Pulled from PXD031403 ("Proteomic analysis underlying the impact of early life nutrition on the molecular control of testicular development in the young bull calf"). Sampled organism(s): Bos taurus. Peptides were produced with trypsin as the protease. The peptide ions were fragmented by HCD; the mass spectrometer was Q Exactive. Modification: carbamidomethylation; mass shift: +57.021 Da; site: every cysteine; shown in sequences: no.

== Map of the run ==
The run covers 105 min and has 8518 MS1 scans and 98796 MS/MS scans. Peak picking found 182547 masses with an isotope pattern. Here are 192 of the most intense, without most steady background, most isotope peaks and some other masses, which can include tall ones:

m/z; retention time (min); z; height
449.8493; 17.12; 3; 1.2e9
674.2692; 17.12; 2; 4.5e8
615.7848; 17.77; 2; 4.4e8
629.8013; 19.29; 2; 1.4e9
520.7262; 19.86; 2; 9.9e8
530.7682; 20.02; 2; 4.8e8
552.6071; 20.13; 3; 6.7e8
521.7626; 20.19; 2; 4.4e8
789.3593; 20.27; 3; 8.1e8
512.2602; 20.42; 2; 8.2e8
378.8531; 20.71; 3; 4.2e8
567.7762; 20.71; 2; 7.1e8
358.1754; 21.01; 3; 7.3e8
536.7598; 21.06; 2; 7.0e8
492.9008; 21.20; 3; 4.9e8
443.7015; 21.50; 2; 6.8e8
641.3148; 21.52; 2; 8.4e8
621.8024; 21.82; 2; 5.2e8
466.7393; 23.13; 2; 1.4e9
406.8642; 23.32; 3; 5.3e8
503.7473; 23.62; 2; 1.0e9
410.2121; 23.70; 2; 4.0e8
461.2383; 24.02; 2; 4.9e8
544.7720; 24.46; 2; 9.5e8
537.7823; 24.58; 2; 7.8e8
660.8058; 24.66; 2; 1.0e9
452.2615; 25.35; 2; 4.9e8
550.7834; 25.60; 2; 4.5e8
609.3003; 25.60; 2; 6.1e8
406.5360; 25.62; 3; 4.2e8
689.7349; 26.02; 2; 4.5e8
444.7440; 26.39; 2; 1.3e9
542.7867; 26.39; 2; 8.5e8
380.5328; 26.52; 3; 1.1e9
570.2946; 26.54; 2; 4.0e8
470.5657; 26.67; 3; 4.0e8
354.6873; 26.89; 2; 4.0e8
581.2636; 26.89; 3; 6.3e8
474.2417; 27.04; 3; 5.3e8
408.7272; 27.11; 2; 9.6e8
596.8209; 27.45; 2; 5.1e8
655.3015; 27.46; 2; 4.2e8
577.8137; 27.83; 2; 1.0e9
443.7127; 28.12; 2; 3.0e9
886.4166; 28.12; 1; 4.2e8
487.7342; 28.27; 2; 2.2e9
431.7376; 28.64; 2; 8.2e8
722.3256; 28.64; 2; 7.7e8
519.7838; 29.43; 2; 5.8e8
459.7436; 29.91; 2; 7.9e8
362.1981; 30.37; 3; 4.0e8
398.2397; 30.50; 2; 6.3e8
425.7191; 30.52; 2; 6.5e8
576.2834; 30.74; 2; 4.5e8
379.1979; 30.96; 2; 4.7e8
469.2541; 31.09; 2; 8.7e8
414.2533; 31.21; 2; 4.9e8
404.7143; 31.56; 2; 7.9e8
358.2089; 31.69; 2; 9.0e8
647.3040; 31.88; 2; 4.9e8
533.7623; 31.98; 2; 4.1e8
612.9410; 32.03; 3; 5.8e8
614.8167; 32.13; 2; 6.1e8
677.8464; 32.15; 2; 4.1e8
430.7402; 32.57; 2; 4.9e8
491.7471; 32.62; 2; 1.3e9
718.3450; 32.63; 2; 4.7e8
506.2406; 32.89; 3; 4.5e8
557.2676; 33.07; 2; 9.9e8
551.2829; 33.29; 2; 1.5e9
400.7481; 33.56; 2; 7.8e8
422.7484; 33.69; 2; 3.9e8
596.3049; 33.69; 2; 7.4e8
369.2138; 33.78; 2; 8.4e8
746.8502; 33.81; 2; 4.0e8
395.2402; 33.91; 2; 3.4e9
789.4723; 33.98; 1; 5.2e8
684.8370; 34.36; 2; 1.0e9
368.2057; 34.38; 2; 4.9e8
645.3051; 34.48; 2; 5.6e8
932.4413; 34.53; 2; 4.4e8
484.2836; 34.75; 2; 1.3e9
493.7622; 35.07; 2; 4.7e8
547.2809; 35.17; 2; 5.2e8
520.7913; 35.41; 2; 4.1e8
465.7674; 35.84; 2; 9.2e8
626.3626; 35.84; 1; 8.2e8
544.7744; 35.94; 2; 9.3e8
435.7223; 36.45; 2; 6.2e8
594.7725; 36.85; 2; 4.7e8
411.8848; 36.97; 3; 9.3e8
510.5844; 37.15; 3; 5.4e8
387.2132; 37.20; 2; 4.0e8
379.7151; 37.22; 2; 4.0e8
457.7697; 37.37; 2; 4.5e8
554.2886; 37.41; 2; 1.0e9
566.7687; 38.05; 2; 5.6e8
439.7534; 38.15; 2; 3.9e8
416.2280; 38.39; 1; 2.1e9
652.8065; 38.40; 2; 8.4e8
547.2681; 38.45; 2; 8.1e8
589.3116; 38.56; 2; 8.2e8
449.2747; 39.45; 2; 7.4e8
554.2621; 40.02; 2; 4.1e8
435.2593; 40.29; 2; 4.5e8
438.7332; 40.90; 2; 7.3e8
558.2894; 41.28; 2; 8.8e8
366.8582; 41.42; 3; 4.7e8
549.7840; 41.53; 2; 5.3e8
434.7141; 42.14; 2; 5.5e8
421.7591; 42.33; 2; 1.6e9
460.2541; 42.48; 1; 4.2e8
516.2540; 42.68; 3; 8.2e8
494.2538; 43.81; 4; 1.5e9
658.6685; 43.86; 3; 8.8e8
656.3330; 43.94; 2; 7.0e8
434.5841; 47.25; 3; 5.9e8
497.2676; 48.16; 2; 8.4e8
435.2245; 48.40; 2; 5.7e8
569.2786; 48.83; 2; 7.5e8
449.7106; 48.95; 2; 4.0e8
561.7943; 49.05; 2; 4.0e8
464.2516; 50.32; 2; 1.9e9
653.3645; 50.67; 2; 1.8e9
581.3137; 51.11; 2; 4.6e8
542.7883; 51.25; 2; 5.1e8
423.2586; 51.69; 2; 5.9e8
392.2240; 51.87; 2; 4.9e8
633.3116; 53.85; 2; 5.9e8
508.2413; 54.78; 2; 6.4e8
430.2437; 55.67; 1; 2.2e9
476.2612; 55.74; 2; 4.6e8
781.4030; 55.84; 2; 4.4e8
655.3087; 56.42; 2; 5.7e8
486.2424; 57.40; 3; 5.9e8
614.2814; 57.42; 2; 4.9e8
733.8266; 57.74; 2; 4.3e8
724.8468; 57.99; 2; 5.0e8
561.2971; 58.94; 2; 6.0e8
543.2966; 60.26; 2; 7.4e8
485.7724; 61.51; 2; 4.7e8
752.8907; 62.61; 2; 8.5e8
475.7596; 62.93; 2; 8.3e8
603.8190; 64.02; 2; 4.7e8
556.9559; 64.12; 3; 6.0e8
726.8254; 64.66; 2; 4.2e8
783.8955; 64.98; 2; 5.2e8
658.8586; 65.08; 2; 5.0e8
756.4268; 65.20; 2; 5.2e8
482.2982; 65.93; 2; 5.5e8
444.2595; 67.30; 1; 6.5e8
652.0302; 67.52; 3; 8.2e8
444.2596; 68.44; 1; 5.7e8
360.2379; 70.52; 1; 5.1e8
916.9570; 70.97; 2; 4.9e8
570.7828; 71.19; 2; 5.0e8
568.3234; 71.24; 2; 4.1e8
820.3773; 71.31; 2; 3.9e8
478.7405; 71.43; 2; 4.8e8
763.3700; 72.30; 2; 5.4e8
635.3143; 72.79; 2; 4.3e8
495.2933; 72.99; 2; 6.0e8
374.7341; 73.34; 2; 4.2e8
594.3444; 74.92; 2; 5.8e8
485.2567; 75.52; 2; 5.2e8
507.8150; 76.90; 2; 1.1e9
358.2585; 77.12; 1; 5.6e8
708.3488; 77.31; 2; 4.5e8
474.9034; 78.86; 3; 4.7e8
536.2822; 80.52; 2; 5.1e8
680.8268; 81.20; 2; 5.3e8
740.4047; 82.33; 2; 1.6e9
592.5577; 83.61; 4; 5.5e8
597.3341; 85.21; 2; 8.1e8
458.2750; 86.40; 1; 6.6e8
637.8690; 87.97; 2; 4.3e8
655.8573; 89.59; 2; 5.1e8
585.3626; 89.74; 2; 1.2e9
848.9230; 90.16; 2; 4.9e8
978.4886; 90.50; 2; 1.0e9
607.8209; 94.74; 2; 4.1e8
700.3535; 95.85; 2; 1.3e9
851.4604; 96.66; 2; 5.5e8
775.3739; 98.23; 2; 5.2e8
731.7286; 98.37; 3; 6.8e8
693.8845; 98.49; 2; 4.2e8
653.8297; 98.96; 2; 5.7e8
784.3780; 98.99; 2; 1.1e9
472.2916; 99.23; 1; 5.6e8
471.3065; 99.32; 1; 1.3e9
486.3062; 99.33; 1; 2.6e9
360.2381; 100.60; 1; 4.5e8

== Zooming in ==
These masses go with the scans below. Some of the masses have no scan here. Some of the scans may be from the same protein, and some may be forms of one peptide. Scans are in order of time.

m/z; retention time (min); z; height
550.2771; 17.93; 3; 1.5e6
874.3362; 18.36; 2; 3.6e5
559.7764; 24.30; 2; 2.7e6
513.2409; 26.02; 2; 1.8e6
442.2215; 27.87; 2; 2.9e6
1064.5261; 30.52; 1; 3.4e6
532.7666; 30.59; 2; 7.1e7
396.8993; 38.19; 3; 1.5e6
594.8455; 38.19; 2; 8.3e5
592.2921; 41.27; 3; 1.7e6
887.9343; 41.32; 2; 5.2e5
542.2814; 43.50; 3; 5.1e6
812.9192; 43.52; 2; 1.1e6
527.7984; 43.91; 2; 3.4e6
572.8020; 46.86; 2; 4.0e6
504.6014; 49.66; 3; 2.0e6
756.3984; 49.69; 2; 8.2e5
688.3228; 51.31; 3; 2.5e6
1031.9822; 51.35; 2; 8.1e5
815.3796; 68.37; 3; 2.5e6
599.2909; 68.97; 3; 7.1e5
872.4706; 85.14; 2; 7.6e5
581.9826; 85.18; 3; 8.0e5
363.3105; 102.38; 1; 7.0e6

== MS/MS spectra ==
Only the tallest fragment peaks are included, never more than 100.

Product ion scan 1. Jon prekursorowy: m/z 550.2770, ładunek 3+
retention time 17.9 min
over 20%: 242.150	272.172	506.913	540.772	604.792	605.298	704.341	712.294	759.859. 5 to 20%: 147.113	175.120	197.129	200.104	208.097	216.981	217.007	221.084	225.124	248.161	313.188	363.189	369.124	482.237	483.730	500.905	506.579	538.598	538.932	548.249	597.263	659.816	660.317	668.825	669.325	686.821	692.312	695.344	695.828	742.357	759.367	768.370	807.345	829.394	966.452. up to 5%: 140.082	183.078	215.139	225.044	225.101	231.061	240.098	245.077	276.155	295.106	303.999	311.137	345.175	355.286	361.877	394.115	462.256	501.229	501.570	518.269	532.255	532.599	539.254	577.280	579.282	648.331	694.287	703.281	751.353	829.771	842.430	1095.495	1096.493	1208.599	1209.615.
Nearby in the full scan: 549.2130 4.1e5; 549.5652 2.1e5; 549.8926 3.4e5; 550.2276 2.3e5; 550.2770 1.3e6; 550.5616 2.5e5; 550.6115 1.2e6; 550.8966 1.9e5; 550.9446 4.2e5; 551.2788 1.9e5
Candidate: LQAQLEHSHSSQQR
Chance of being right: 99%
Annotated peaks: 704.341: y12 2+ | 759.859: y13-NH3 2+ | 242.150: b2 | 605.298: y5 | 604.792: y10 2+ | 829.394: y7 | 225.124: b2-NH3 | 966.452: y8 | 483.730: y8 2+ | 695.828: y12-NH3 2+ | 742.357: y6 | 548.249: y9 2+ | 659.816: y11-H2O 2+ | 200.104: internal QA | 175.120: y1 | 768.370: y13 2+ | 669.325: y11 2+ iso1 | 668.825: y11 2+ | 313.188: b3 | 759.367: y13-H2O 2+ | 225.101: internal HS | 1096.493: y9 iso1 | 1095.495: y9 | 518.269: y4

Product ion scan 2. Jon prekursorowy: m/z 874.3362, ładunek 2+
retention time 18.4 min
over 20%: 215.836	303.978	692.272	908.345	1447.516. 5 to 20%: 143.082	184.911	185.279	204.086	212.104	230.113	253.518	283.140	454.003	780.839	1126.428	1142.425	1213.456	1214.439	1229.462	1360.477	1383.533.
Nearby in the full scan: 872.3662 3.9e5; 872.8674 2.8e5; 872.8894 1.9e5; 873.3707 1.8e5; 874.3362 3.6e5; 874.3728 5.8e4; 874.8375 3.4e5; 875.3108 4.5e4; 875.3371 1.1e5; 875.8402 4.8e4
Candidate: AASASM[+15.9949]SSMSEGDEDEK
Chance of being right: 55%
Other contenders: AASASMSSM[+15.9949]SEGDEDEK (confidence 40%)
Same sequence; the site is what is uncertain.
Annotated peaks, taking the likeliest candidate: 692.272: y6 | 1447.516: y13 | 908.345: y8 | 1213.456: y11 | 212.104: b3-H2O | 143.082: b2 | 283.140: b4-H2O | 1126.428: y10 | 1360.477: y12 | 230.113: b3

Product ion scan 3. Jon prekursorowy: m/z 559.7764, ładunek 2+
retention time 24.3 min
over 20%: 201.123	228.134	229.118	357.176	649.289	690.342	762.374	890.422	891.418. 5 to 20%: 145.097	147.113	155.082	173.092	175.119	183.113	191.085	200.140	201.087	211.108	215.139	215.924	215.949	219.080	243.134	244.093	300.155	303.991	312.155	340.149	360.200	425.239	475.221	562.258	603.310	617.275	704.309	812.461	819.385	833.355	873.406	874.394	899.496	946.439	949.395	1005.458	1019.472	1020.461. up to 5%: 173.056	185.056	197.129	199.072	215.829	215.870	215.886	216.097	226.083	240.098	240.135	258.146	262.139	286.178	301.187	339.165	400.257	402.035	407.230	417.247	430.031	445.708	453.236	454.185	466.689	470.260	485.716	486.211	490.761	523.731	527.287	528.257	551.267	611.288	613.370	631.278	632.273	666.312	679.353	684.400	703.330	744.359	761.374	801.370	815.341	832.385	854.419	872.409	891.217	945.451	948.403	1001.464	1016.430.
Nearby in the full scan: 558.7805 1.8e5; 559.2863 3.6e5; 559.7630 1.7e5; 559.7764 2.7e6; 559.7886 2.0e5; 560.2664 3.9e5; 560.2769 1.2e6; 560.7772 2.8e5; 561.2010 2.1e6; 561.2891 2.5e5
Candidate: LNELSSDANR
Chance of being right: 99%
Annotated peaks: 649.289: y6 | 891.418: y8 | 762.374: y7 | 228.134: b2 | 201.123: internal LS | 357.176: b3 | 562.258: y5 | 360.200: y3 | 183.113: internal LS-H2O | 211.108: b2-NH3 | 244.093: internal NE | 1005.458: y9 | 340.149: b3-NH3 | 175.119: y1 | 874.394: y8-NH3 | 475.221: y4 | 873.406: y8-H2O | 200.140: a2 | 243.134: internal EL | 215.139: internal EL-CO | 339.165: b3-H2O | 551.267: p-NH3 2+ | 216.097: internal NE-CO | 470.260: b4 | 226.083: internal NE-H2O | 453.236: b4-NH3 | 631.278: y6-H2O | 744.359: y7-H2O
Probable co-eluting peptide: TALESPEEDK, 2+, precursor 559.76. Ions: 147.113: y1 | 173.092: b2 | 262.139: y2 | 286.178: b3 | 617.275: y5 | 704.309: y6 | 833.355: y7 | 946.439: y8

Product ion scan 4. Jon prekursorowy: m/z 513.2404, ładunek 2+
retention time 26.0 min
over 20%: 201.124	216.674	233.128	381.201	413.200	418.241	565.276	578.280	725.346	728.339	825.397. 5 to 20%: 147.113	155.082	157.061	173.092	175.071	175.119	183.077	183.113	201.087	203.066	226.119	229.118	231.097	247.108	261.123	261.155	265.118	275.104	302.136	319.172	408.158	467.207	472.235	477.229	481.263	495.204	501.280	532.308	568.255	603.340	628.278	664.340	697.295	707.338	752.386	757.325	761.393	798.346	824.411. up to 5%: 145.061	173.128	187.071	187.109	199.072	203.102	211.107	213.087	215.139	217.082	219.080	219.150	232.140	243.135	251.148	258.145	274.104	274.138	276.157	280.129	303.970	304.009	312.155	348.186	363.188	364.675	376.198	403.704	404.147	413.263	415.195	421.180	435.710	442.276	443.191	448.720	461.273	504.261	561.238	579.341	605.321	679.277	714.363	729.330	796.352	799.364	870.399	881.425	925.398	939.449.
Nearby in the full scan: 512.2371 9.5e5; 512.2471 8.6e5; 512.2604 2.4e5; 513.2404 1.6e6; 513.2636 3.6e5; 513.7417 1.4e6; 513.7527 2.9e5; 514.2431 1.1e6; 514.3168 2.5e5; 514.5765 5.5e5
Candidate: EAPYM[+15.9949]VSGR
Chance of being right: 99%
Annotated peaks: 413.200: y7 2+ | 565.276: y5 | 728.339: y6 | 418.241: y4 | 825.397: y7 | 381.201: y7-CH4SO 2+ | 319.172: y3 | 761.393: y7-CH4SO | 501.280: y5-CH4SO | 173.092: a2 | 408.158: internal PYM[+15.9949] | 664.340: y6-CH4SO | 175.119: y1 | 201.087: b2 | 183.077: b2-H2O | 364.675: y6 2+ | 448.720: y8 2+ | 232.140: y2 | 443.191: b4-H2O | 280.129: b3-H2O | 274.138: y5-H2O 2+

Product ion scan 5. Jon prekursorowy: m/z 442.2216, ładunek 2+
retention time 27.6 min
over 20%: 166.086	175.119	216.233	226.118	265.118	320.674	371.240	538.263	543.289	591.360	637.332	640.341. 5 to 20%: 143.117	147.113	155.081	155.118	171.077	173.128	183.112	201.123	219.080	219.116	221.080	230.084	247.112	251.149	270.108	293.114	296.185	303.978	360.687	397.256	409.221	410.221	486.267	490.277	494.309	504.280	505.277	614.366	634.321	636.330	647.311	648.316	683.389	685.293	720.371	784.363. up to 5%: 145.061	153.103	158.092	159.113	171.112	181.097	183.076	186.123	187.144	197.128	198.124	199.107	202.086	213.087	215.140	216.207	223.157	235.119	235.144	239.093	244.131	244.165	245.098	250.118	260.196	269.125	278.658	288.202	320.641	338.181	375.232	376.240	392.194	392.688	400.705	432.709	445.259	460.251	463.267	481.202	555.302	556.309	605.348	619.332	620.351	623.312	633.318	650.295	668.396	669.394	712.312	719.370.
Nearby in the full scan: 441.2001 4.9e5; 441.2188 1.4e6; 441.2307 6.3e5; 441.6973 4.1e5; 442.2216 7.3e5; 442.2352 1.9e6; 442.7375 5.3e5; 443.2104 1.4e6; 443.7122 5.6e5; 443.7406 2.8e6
Candidate: VM[+15.9949]VEAYR
Chance of being right: 99%
Annotated peaks: 637.332: y5 | 538.263: y4 | 175.119: y1 | 247.112: b2 | 410.221: p-CH4SO 2+ | 720.371: y6-CH4SO | 409.221: y3 | 784.363: y6 | 183.112: b2-CH4SO | 360.687: y6-CH4SO 2+ | 219.116: a2 | 158.092: y1-NH3 | 392.688: y6 2+ | 338.181: y2 | 392.194: y3-NH3

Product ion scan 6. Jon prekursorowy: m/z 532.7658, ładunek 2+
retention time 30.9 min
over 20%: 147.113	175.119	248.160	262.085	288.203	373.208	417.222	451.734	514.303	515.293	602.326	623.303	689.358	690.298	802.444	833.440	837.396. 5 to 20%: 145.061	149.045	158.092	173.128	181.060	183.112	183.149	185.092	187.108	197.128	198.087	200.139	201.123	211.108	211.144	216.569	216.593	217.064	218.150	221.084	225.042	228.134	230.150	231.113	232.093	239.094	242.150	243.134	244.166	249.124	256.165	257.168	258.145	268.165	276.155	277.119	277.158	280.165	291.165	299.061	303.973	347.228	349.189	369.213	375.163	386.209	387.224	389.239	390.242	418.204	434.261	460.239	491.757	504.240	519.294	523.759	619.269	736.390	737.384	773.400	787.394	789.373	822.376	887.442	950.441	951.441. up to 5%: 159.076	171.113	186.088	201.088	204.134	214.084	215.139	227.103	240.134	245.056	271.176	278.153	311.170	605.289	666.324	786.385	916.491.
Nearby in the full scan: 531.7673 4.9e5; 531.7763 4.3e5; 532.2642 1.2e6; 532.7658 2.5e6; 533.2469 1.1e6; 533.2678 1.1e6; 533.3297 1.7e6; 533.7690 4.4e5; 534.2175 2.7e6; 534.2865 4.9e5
Candidate: INGNM[+15.9949]GLAMK
Chance of being right: 90%
Annotated peaks: 147.113: y1 | 837.396: y8 | 951.441: y9 | 773.400: y8-CH4SO | 228.134: b2 | 887.442: y9-CH4SO | 519.294: y5 | 523.759: p-H2O 2+ | 349.189: y3 | 211.108: b2-NH3 | 200.139: a2 | 278.153: y2 | 666.324: y6

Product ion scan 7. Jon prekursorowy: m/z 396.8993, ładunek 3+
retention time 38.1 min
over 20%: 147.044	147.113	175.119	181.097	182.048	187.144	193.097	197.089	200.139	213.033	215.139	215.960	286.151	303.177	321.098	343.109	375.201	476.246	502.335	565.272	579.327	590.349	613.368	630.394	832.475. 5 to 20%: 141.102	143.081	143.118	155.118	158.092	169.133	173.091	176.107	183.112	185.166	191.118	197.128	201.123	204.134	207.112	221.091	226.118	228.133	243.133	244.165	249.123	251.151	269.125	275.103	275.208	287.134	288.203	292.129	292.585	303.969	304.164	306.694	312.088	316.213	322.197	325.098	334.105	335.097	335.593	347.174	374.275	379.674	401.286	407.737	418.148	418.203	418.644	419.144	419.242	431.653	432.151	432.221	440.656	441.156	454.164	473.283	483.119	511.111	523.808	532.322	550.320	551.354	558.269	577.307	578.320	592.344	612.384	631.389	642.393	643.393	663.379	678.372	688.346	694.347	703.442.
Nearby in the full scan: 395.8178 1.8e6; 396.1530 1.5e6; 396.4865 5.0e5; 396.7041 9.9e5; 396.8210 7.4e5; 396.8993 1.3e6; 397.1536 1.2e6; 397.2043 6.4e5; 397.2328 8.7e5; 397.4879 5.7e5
Candidate: AATLELSEVKK
Chance of being right: 90%
Annotated peaks: 832.475: y7 | 147.113: y1 | 590.349: y5 | 407.737: y7-H2O 2+ | 143.081: b2 | 473.283: y8 2+ | 550.320: y10-H2O 2+ | 275.208: y2 | 226.118: b3-H2O | 523.808: y9 2+ | 374.275: y3

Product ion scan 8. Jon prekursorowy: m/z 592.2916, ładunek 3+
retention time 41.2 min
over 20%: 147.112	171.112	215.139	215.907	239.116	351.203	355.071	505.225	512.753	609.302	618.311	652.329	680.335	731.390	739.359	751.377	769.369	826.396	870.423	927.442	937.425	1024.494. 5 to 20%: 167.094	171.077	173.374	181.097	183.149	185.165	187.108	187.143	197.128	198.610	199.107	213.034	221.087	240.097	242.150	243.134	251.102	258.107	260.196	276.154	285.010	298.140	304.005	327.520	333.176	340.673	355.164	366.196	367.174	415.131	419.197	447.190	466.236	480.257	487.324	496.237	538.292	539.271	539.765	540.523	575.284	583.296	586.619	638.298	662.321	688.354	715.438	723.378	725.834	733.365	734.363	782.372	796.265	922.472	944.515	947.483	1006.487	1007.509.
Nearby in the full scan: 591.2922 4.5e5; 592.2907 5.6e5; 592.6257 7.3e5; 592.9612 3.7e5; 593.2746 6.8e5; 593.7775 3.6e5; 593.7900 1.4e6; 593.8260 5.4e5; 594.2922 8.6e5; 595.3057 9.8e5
Candidate: THQIEAAPTSSSVDGFK
Chance of being right: 99%
Annotated peaks: 751.377: b7 | 826.396: y8 | 680.335: b6 | 147.112: y1 | 1024.494: y10 | 927.442: y9 | 239.116: b2 | 512.753: y10 2+ | 739.359: y7 | 351.203: y3 | 215.139: internal IE-CO | 652.329: y6 | 171.112: internal PT-CO | 609.302: b5 | 480.257: b4 | 367.174: b3 | 199.107: internal PT | 1006.487: y10-H2O | 466.236: y4 | 243.134: internal IE | 586.619: p-NH3 3+ | 539.765: y11-NH3 2+ | 187.108: internal SV | 575.284: y12-NH3 2+ | 662.321: b6-H2O | 340.673: b6 2+ | 723.378: a7 | 733.365: b7-H2O | 242.150: internal QI | 539.271: y11-H2O 2+ | 181.097: internal PT-H2O

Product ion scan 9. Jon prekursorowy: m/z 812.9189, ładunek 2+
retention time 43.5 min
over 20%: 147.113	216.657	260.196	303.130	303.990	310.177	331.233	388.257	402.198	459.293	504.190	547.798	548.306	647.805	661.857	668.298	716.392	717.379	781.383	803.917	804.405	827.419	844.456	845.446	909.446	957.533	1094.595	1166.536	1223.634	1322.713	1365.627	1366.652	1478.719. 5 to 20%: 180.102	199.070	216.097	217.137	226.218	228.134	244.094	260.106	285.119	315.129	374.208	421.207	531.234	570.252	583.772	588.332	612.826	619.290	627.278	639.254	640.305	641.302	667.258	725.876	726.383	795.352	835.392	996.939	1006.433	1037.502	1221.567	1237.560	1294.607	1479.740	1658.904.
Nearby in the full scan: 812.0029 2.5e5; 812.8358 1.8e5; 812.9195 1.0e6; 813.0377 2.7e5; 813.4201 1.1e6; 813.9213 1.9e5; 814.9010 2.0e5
Candidate: SSQVEHLQQEAGALK
Chance of being right: 99%
Annotated peaks: 1094.595: y10 | 147.113: y1 | 957.533: y9 | 781.383: b7 | 1365.627: b13 | 260.196: y2 | 803.917: p-H2O 2+ | 804.405: p-NH3 2+ | 547.798: y10 2+ | 1223.634: y11 | 668.298: b6 | 844.456: y8 | 303.130: b3 | 459.293: y5 | 388.257: y4 | 909.446: b8 | 402.198: b4 | 717.379: y13-NH3 2+ | 1166.536: b10 | 647.805: b12 2+ | 661.857: y12 2+ | 716.392: y7 | 1478.719: b14 | 827.419: y8-NH3 | 331.233: y3 | 1322.713: y12 | 583.772: b10 2+ | 1037.502: b9 | 1237.560: b11 | 588.332: y6 | 726.383: y13 2+ iso1 | 1294.607: b12 | 640.305: a6 | 228.134: internal QV | 725.876: y13 2+ | 216.097: internal SQ | 285.119: b3-H2O | 619.290: b11 2+ | 531.234: b5

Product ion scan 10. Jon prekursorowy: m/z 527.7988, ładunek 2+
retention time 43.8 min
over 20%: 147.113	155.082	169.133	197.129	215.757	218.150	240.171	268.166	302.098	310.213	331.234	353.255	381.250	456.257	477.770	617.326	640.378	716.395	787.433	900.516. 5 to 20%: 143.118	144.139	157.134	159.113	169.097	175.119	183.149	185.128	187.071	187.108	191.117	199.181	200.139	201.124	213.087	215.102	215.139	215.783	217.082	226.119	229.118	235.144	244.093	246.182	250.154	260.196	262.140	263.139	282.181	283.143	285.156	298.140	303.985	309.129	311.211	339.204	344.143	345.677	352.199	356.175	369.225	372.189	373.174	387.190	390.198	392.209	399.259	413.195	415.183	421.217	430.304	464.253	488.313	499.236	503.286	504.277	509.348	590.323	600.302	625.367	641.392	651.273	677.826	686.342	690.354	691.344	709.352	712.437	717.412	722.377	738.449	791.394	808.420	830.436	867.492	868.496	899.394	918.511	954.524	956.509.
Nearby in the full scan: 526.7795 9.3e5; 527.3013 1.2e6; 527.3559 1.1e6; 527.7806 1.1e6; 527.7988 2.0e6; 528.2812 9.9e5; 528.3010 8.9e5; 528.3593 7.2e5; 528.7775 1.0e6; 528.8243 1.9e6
Candidate: GPIAVNIQDK
Chance of being right: 99%
Annotated peaks: 787.433: y7 | 155.082: b2 | 381.250: internal PIAV | 268.166: b3 | 716.395: y6 | 147.113: y1 | 617.326: y5 | 900.516: y8 | 240.171: a3 | 390.198: y3 | 503.286: y4 | 262.140: y2 | 339.204: b4 | 373.174: y3-NH3 | 285.156: internal AVN | 250.154: b3-H2O | 372.189: y3-H2O | 282.181: internal PIA | 600.302: y5-NH3
Probable co-eluting peptide: ADDILASPPR, 2+, precursor 527.78. Ions: 175.119: y1 | 187.071: b2 | 302.098: b3 | 369.225: y3 | 415.183: b4 | 456.257: y4 | 640.378: y6

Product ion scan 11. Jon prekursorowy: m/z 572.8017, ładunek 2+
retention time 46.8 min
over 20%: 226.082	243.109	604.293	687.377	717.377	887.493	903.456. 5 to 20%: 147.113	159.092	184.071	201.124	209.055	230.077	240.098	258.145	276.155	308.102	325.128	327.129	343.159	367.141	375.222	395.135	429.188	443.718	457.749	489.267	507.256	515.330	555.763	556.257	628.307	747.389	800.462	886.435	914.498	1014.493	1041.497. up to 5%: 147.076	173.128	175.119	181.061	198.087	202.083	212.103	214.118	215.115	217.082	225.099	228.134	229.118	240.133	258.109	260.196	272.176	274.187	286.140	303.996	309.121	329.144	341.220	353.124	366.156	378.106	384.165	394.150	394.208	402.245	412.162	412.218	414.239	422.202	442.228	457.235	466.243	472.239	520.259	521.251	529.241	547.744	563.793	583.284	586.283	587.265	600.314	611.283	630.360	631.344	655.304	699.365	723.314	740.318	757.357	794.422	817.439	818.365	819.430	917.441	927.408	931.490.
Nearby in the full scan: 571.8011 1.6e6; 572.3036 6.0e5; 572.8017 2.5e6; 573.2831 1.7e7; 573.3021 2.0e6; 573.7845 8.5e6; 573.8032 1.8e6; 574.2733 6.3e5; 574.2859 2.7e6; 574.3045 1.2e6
Candidate: EQSLGDLQVR
Chance of being right: 90%
Annotated peaks: 687.377: y6 | 887.493: y8 | 327.129: b3-H2O | 240.098: b2-H2O | 515.330: y4 | 800.462: y7 | 630.360: y5 | 175.119: y1 | 402.245: y3 | 258.109: b2 | 274.187: y2 | 563.793: p-H2O 2+
Probable co-eluting peptide: NQWIDNVEK, 2+, precursor 573.28. Ions: 147.113: y1 | 243.109: b2 | 276.155: y2 | 375.222: y3 | 429.188: b3 | 489.267: y4 | 604.293: y5 | 717.377: y6 | 903.456: y7

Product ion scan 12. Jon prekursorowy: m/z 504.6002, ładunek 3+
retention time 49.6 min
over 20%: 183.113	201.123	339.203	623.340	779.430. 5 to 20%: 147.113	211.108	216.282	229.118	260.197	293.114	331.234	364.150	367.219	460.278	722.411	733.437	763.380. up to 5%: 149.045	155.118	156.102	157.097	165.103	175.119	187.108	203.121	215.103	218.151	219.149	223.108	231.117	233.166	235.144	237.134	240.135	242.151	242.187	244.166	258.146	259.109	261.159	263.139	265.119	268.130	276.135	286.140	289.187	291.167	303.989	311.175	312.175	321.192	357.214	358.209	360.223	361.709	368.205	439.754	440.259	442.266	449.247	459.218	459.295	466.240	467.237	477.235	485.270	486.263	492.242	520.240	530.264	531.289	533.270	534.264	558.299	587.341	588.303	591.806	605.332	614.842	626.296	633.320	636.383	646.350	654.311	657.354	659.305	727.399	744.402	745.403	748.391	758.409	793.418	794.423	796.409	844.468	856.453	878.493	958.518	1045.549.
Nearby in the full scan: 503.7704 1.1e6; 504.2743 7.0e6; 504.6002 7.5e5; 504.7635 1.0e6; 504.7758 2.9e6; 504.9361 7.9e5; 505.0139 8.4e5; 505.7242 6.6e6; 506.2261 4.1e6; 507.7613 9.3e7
Candidate: VMVHSLEEQVAAAK
Chance of being right: 99%
Annotated peaks: 201.123: y2-NH3 | 147.113: y1 | 360.223: y4 | 312.175: b3-H2O | 203.121: a2 | 459.295: y5 | 796.409: b7 | 442.266: y5-NH3 | 218.151: y2 | 587.341: y6 | 289.187: y3 | 591.806: y11 2+ | 1045.549: y10 | 231.117: b2 | 467.237: b4 | 958.518: y9
Probable co-eluting peptide: EVGVYEALK, 2+, precursor 504.27. Ions: 229.118: b2 | 260.197: y2 | 286.140: b3 | 331.234: y3 | 460.278: y4 | 623.340: y5 | 722.411: y6 | 779.430: y7 | 878.493: y8

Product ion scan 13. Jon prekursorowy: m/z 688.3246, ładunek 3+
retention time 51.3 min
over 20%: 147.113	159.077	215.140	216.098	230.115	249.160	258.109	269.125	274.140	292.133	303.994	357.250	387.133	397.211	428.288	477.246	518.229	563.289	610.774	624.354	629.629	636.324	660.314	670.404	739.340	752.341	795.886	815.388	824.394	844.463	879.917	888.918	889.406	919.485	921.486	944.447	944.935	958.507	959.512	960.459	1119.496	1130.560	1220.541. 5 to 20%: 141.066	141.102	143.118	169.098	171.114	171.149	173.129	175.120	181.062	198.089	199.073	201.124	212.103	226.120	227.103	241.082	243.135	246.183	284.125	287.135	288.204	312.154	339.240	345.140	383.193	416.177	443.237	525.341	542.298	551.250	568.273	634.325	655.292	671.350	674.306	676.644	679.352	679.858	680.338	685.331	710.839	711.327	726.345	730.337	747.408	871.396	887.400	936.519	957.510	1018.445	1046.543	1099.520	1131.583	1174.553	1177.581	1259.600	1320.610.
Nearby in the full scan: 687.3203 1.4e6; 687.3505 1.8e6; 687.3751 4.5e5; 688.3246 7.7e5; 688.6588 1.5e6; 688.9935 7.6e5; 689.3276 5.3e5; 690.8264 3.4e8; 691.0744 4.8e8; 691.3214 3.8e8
Candidate: ASQEGLGTVTTEHPHPECL
Chance of being right: 99%
Annotated peaks: 739.340: y13 2+ | 518.229: y4 | 1220.541: y10 | 824.394: y15 2+ | 889.406: y7 | 752.341: y6 | 292.133: y2 | 888.918: y16 2+ | 1119.496: y9 | 216.098: internal SQ | 159.077: b2 | 258.109: internal QE | 269.125: b3-H2O | 879.917: y16-H2O 2+ | 944.447: y17-NH3 2+ | 387.133: internal PEC | 795.886: y14 2+ | 815.388: y15-H2O 2+ | 610.774: y10 2+ | 660.314: y11 2+ | 230.115: internal QE-CO | 871.396: y7-H2O | 655.292: y5 | 416.177: b4 | 173.129: internal TV-CO | 1018.445: y8 | 198.089: internal SQ-H2O | 726.345: b8-H2O | 201.124: internal TV | 710.839: y12 2+ | 568.273: b6-H2O | 171.114: internal GL | 227.103: internal PE | 345.140: internal SQE | 287.135: b3 | 143.118: internal GL-CO | 141.066: b2-H2O | 730.337: y13-H2O 2+ | 551.250: y9-H2O 2+ | 1174.553: b12

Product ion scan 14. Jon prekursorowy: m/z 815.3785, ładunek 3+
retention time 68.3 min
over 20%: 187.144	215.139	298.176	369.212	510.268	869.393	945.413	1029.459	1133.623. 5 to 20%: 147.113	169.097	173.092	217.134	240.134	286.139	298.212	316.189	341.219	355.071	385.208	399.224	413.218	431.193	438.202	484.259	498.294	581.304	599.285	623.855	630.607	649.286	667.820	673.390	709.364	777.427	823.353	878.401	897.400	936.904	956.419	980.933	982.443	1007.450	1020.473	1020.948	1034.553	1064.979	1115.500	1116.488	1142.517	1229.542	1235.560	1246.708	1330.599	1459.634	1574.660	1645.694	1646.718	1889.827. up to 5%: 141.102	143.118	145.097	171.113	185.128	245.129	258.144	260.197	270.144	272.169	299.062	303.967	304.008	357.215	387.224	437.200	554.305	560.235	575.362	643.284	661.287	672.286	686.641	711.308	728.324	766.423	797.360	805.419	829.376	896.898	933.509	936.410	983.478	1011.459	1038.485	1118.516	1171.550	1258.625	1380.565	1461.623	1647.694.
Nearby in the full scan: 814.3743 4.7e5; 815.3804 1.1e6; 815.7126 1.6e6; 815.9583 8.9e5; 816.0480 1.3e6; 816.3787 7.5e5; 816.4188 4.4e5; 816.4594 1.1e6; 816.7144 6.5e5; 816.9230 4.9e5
Candidate: TLTAPAPFADETSCLCQAPHEK
Chance of being right: 99%
Annotated peaks: 187.144: a2 | 1029.459: y18 2+ | 945.413: y16 2+ | 215.139: b2 | 298.176: b3-H2O | 510.268: y4 | 369.212: b4-H2O | 869.393: y7 | 316.189: b3 | 581.304: y5 | 169.097: internal AP | 1574.660: y13 | 1229.542: y10 | 1064.979: y19 2+ | 1330.599: y11 | 431.193: internal PFAD | 936.904: y16-NH3 2+ | 1020.948: y18-NH3 2+ | 980.933: y17 2+ | 1459.634: y12 | 147.113: y1 | 1115.500: y20 2+ | 1142.517: y9 | 413.218: y3 | 709.364: y6 | 1645.694: y14 | 1889.827: y16 | 599.285: internal PAPFAD | 484.259: internal PAPFA | 217.134: internal PF-CO | 173.092: internal TA | 823.353: y14 2+ | 240.134: internal APA | 145.097: internal TA-CO | 560.235: internal PFADE | 141.102: internal AP-CO | 270.144: internal TAP | 245.129: internal PF | 661.287: internal PFADET | 387.224: b4 | 258.144: y2-H2O | 936.410: y16-H2O 2+

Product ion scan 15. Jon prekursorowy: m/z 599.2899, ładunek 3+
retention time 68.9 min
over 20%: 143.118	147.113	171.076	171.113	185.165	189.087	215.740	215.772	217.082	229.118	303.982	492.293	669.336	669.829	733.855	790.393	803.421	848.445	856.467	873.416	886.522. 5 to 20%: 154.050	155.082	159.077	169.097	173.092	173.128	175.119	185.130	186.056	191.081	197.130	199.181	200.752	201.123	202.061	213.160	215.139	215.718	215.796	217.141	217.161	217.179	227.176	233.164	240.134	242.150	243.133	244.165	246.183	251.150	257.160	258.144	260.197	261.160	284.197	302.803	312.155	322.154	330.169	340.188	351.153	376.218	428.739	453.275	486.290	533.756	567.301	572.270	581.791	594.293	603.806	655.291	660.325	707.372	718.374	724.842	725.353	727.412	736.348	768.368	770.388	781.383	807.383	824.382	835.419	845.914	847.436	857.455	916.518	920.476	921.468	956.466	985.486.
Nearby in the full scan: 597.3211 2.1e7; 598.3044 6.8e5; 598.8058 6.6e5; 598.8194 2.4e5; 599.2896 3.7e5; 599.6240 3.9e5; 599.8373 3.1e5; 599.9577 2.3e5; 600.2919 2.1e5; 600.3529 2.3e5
Candidate: SELEMVREDLSMTQK
Chance of being right: 99%
Annotated peaks: 790.393: y13 2+ | 217.082: b2 | 189.087: a2 | 733.855: y12 2+ | 147.113: y1 | 669.336: y11 2+ | 956.466: b8-H2O | 603.806: y10 2+ | 258.144: y2-NH3 | 707.372: y6 | 594.293: y5 | 781.383: y13-H2O 2+ | 330.169: b3 | 724.842: y12-H2O 2+ | 660.325: y11-H2O 2+ | 376.218: y3 | 312.155: b3-H2O | 845.914: y14-H2O 2+ | 725.353: y12-NH3 2+ | 257.160: y2-H2O

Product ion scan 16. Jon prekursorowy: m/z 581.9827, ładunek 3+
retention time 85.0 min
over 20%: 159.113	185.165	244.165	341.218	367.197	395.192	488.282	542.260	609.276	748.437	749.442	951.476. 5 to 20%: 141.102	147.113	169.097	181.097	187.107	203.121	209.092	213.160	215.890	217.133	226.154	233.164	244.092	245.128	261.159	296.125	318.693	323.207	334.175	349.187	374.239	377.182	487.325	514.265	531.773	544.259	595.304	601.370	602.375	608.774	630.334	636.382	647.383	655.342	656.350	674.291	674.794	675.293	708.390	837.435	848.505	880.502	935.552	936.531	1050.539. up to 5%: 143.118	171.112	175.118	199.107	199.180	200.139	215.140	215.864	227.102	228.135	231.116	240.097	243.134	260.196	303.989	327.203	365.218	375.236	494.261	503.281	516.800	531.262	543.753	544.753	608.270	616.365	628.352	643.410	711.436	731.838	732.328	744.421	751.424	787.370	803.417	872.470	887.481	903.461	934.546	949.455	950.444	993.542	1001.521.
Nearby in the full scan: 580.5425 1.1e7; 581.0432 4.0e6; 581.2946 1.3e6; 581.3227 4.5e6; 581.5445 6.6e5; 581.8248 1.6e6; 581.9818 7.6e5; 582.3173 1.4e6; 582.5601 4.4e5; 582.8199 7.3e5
Candidate: MVASAAVLEQQLEQVK
Chance of being right: 90%
Annotated peaks: 147.113: y1 | 630.334: b7 | 203.121: a2 | 374.239: y3 | 616.365: y5 | 531.262: b6 | 744.421: y6 | 231.116: b2 | 503.281: y4 | 872.470: p 2+ | 1001.521: y8

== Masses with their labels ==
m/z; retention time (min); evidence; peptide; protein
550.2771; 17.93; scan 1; LQAQLEHSHSSQQR; GOLGA3
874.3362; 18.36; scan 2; AASASM[+15.9949]SSMSEGDEDEK (site uncertain); PCYT1B
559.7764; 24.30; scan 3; LNELSSDANR; RANBP3
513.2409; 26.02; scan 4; EAPYM[+15.9949]VSGR; GOLGA3
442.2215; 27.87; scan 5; VM[+15.9949]VEAYR; GOLGA3
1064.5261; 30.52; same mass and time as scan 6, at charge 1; INGNM[+15.9949]GLAMK; SCP2
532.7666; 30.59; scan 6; INGNM[+15.9949]GLAMK; SCP2
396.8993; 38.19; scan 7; AATLELSEVKK; GOLGA3
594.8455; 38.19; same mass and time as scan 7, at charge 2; AATLELSEVKK; GOLGA3
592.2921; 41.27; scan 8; THQIEAAPTSSSVDGFK; SCP2
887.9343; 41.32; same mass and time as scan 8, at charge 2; THQIEAAPTSSSVDGFK; SCP2
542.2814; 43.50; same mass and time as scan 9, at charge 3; SSQVEHLQQEAGALK; GOLGA3
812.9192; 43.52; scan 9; SSQVEHLQQEAGALK; GOLGA3
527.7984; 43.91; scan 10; GPIAVNIQDK; SCP2
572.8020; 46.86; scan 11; EQSLGDLQVR; GOLGA3
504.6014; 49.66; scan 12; VMVHSLEEQVAAAK; GOLGA3
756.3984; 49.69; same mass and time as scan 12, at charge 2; VMVHSLEEQVAAAK; GOLGA3
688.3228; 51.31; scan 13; ASQEGLGTVTTEHPHPECL; GOLGA3
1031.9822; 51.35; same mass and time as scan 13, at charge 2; ASQEGLGTVTTEHPHPECL; GOLGA3
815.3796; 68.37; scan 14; TLTAPAPFADETSCLCQAPHEK; PCYT1B
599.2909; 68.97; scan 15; SELEMVREDLSMTQK; GOLGA3
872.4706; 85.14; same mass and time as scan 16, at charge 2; MVASAAVLEQQLEQVK; GOLGA3
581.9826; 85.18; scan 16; MVASAAVLEQQLEQVK; GOLGA3
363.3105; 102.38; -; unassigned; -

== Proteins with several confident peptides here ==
- Scans 1, 4, 5, 7, 9, 11, 12, 13, 15 and 16: 10 peptides of Golgin A3 (GOLGA3, A0AAA9SFD3). These scans cover residues 329-337, 438-451, 676-691, 726-735, 810-824, 839-845, 1175-1188, 1200-1210, 1319-1333 and 1478-1496 of its 1496 residues.
- Scans 2 and 14: 2 peptides of choline-phosphate cytidylyltransferase (PCYT1B, F1N4Z8). These scans cover residues 40-61 and 391-407 of its 407 residues.
- Scans 6, 8 and 10: 3 peptides of Sterol carrier protein 2 (SCP2, P07857). These scans cover residues 126-135, 412-428 and 521-530 of its 543 residues.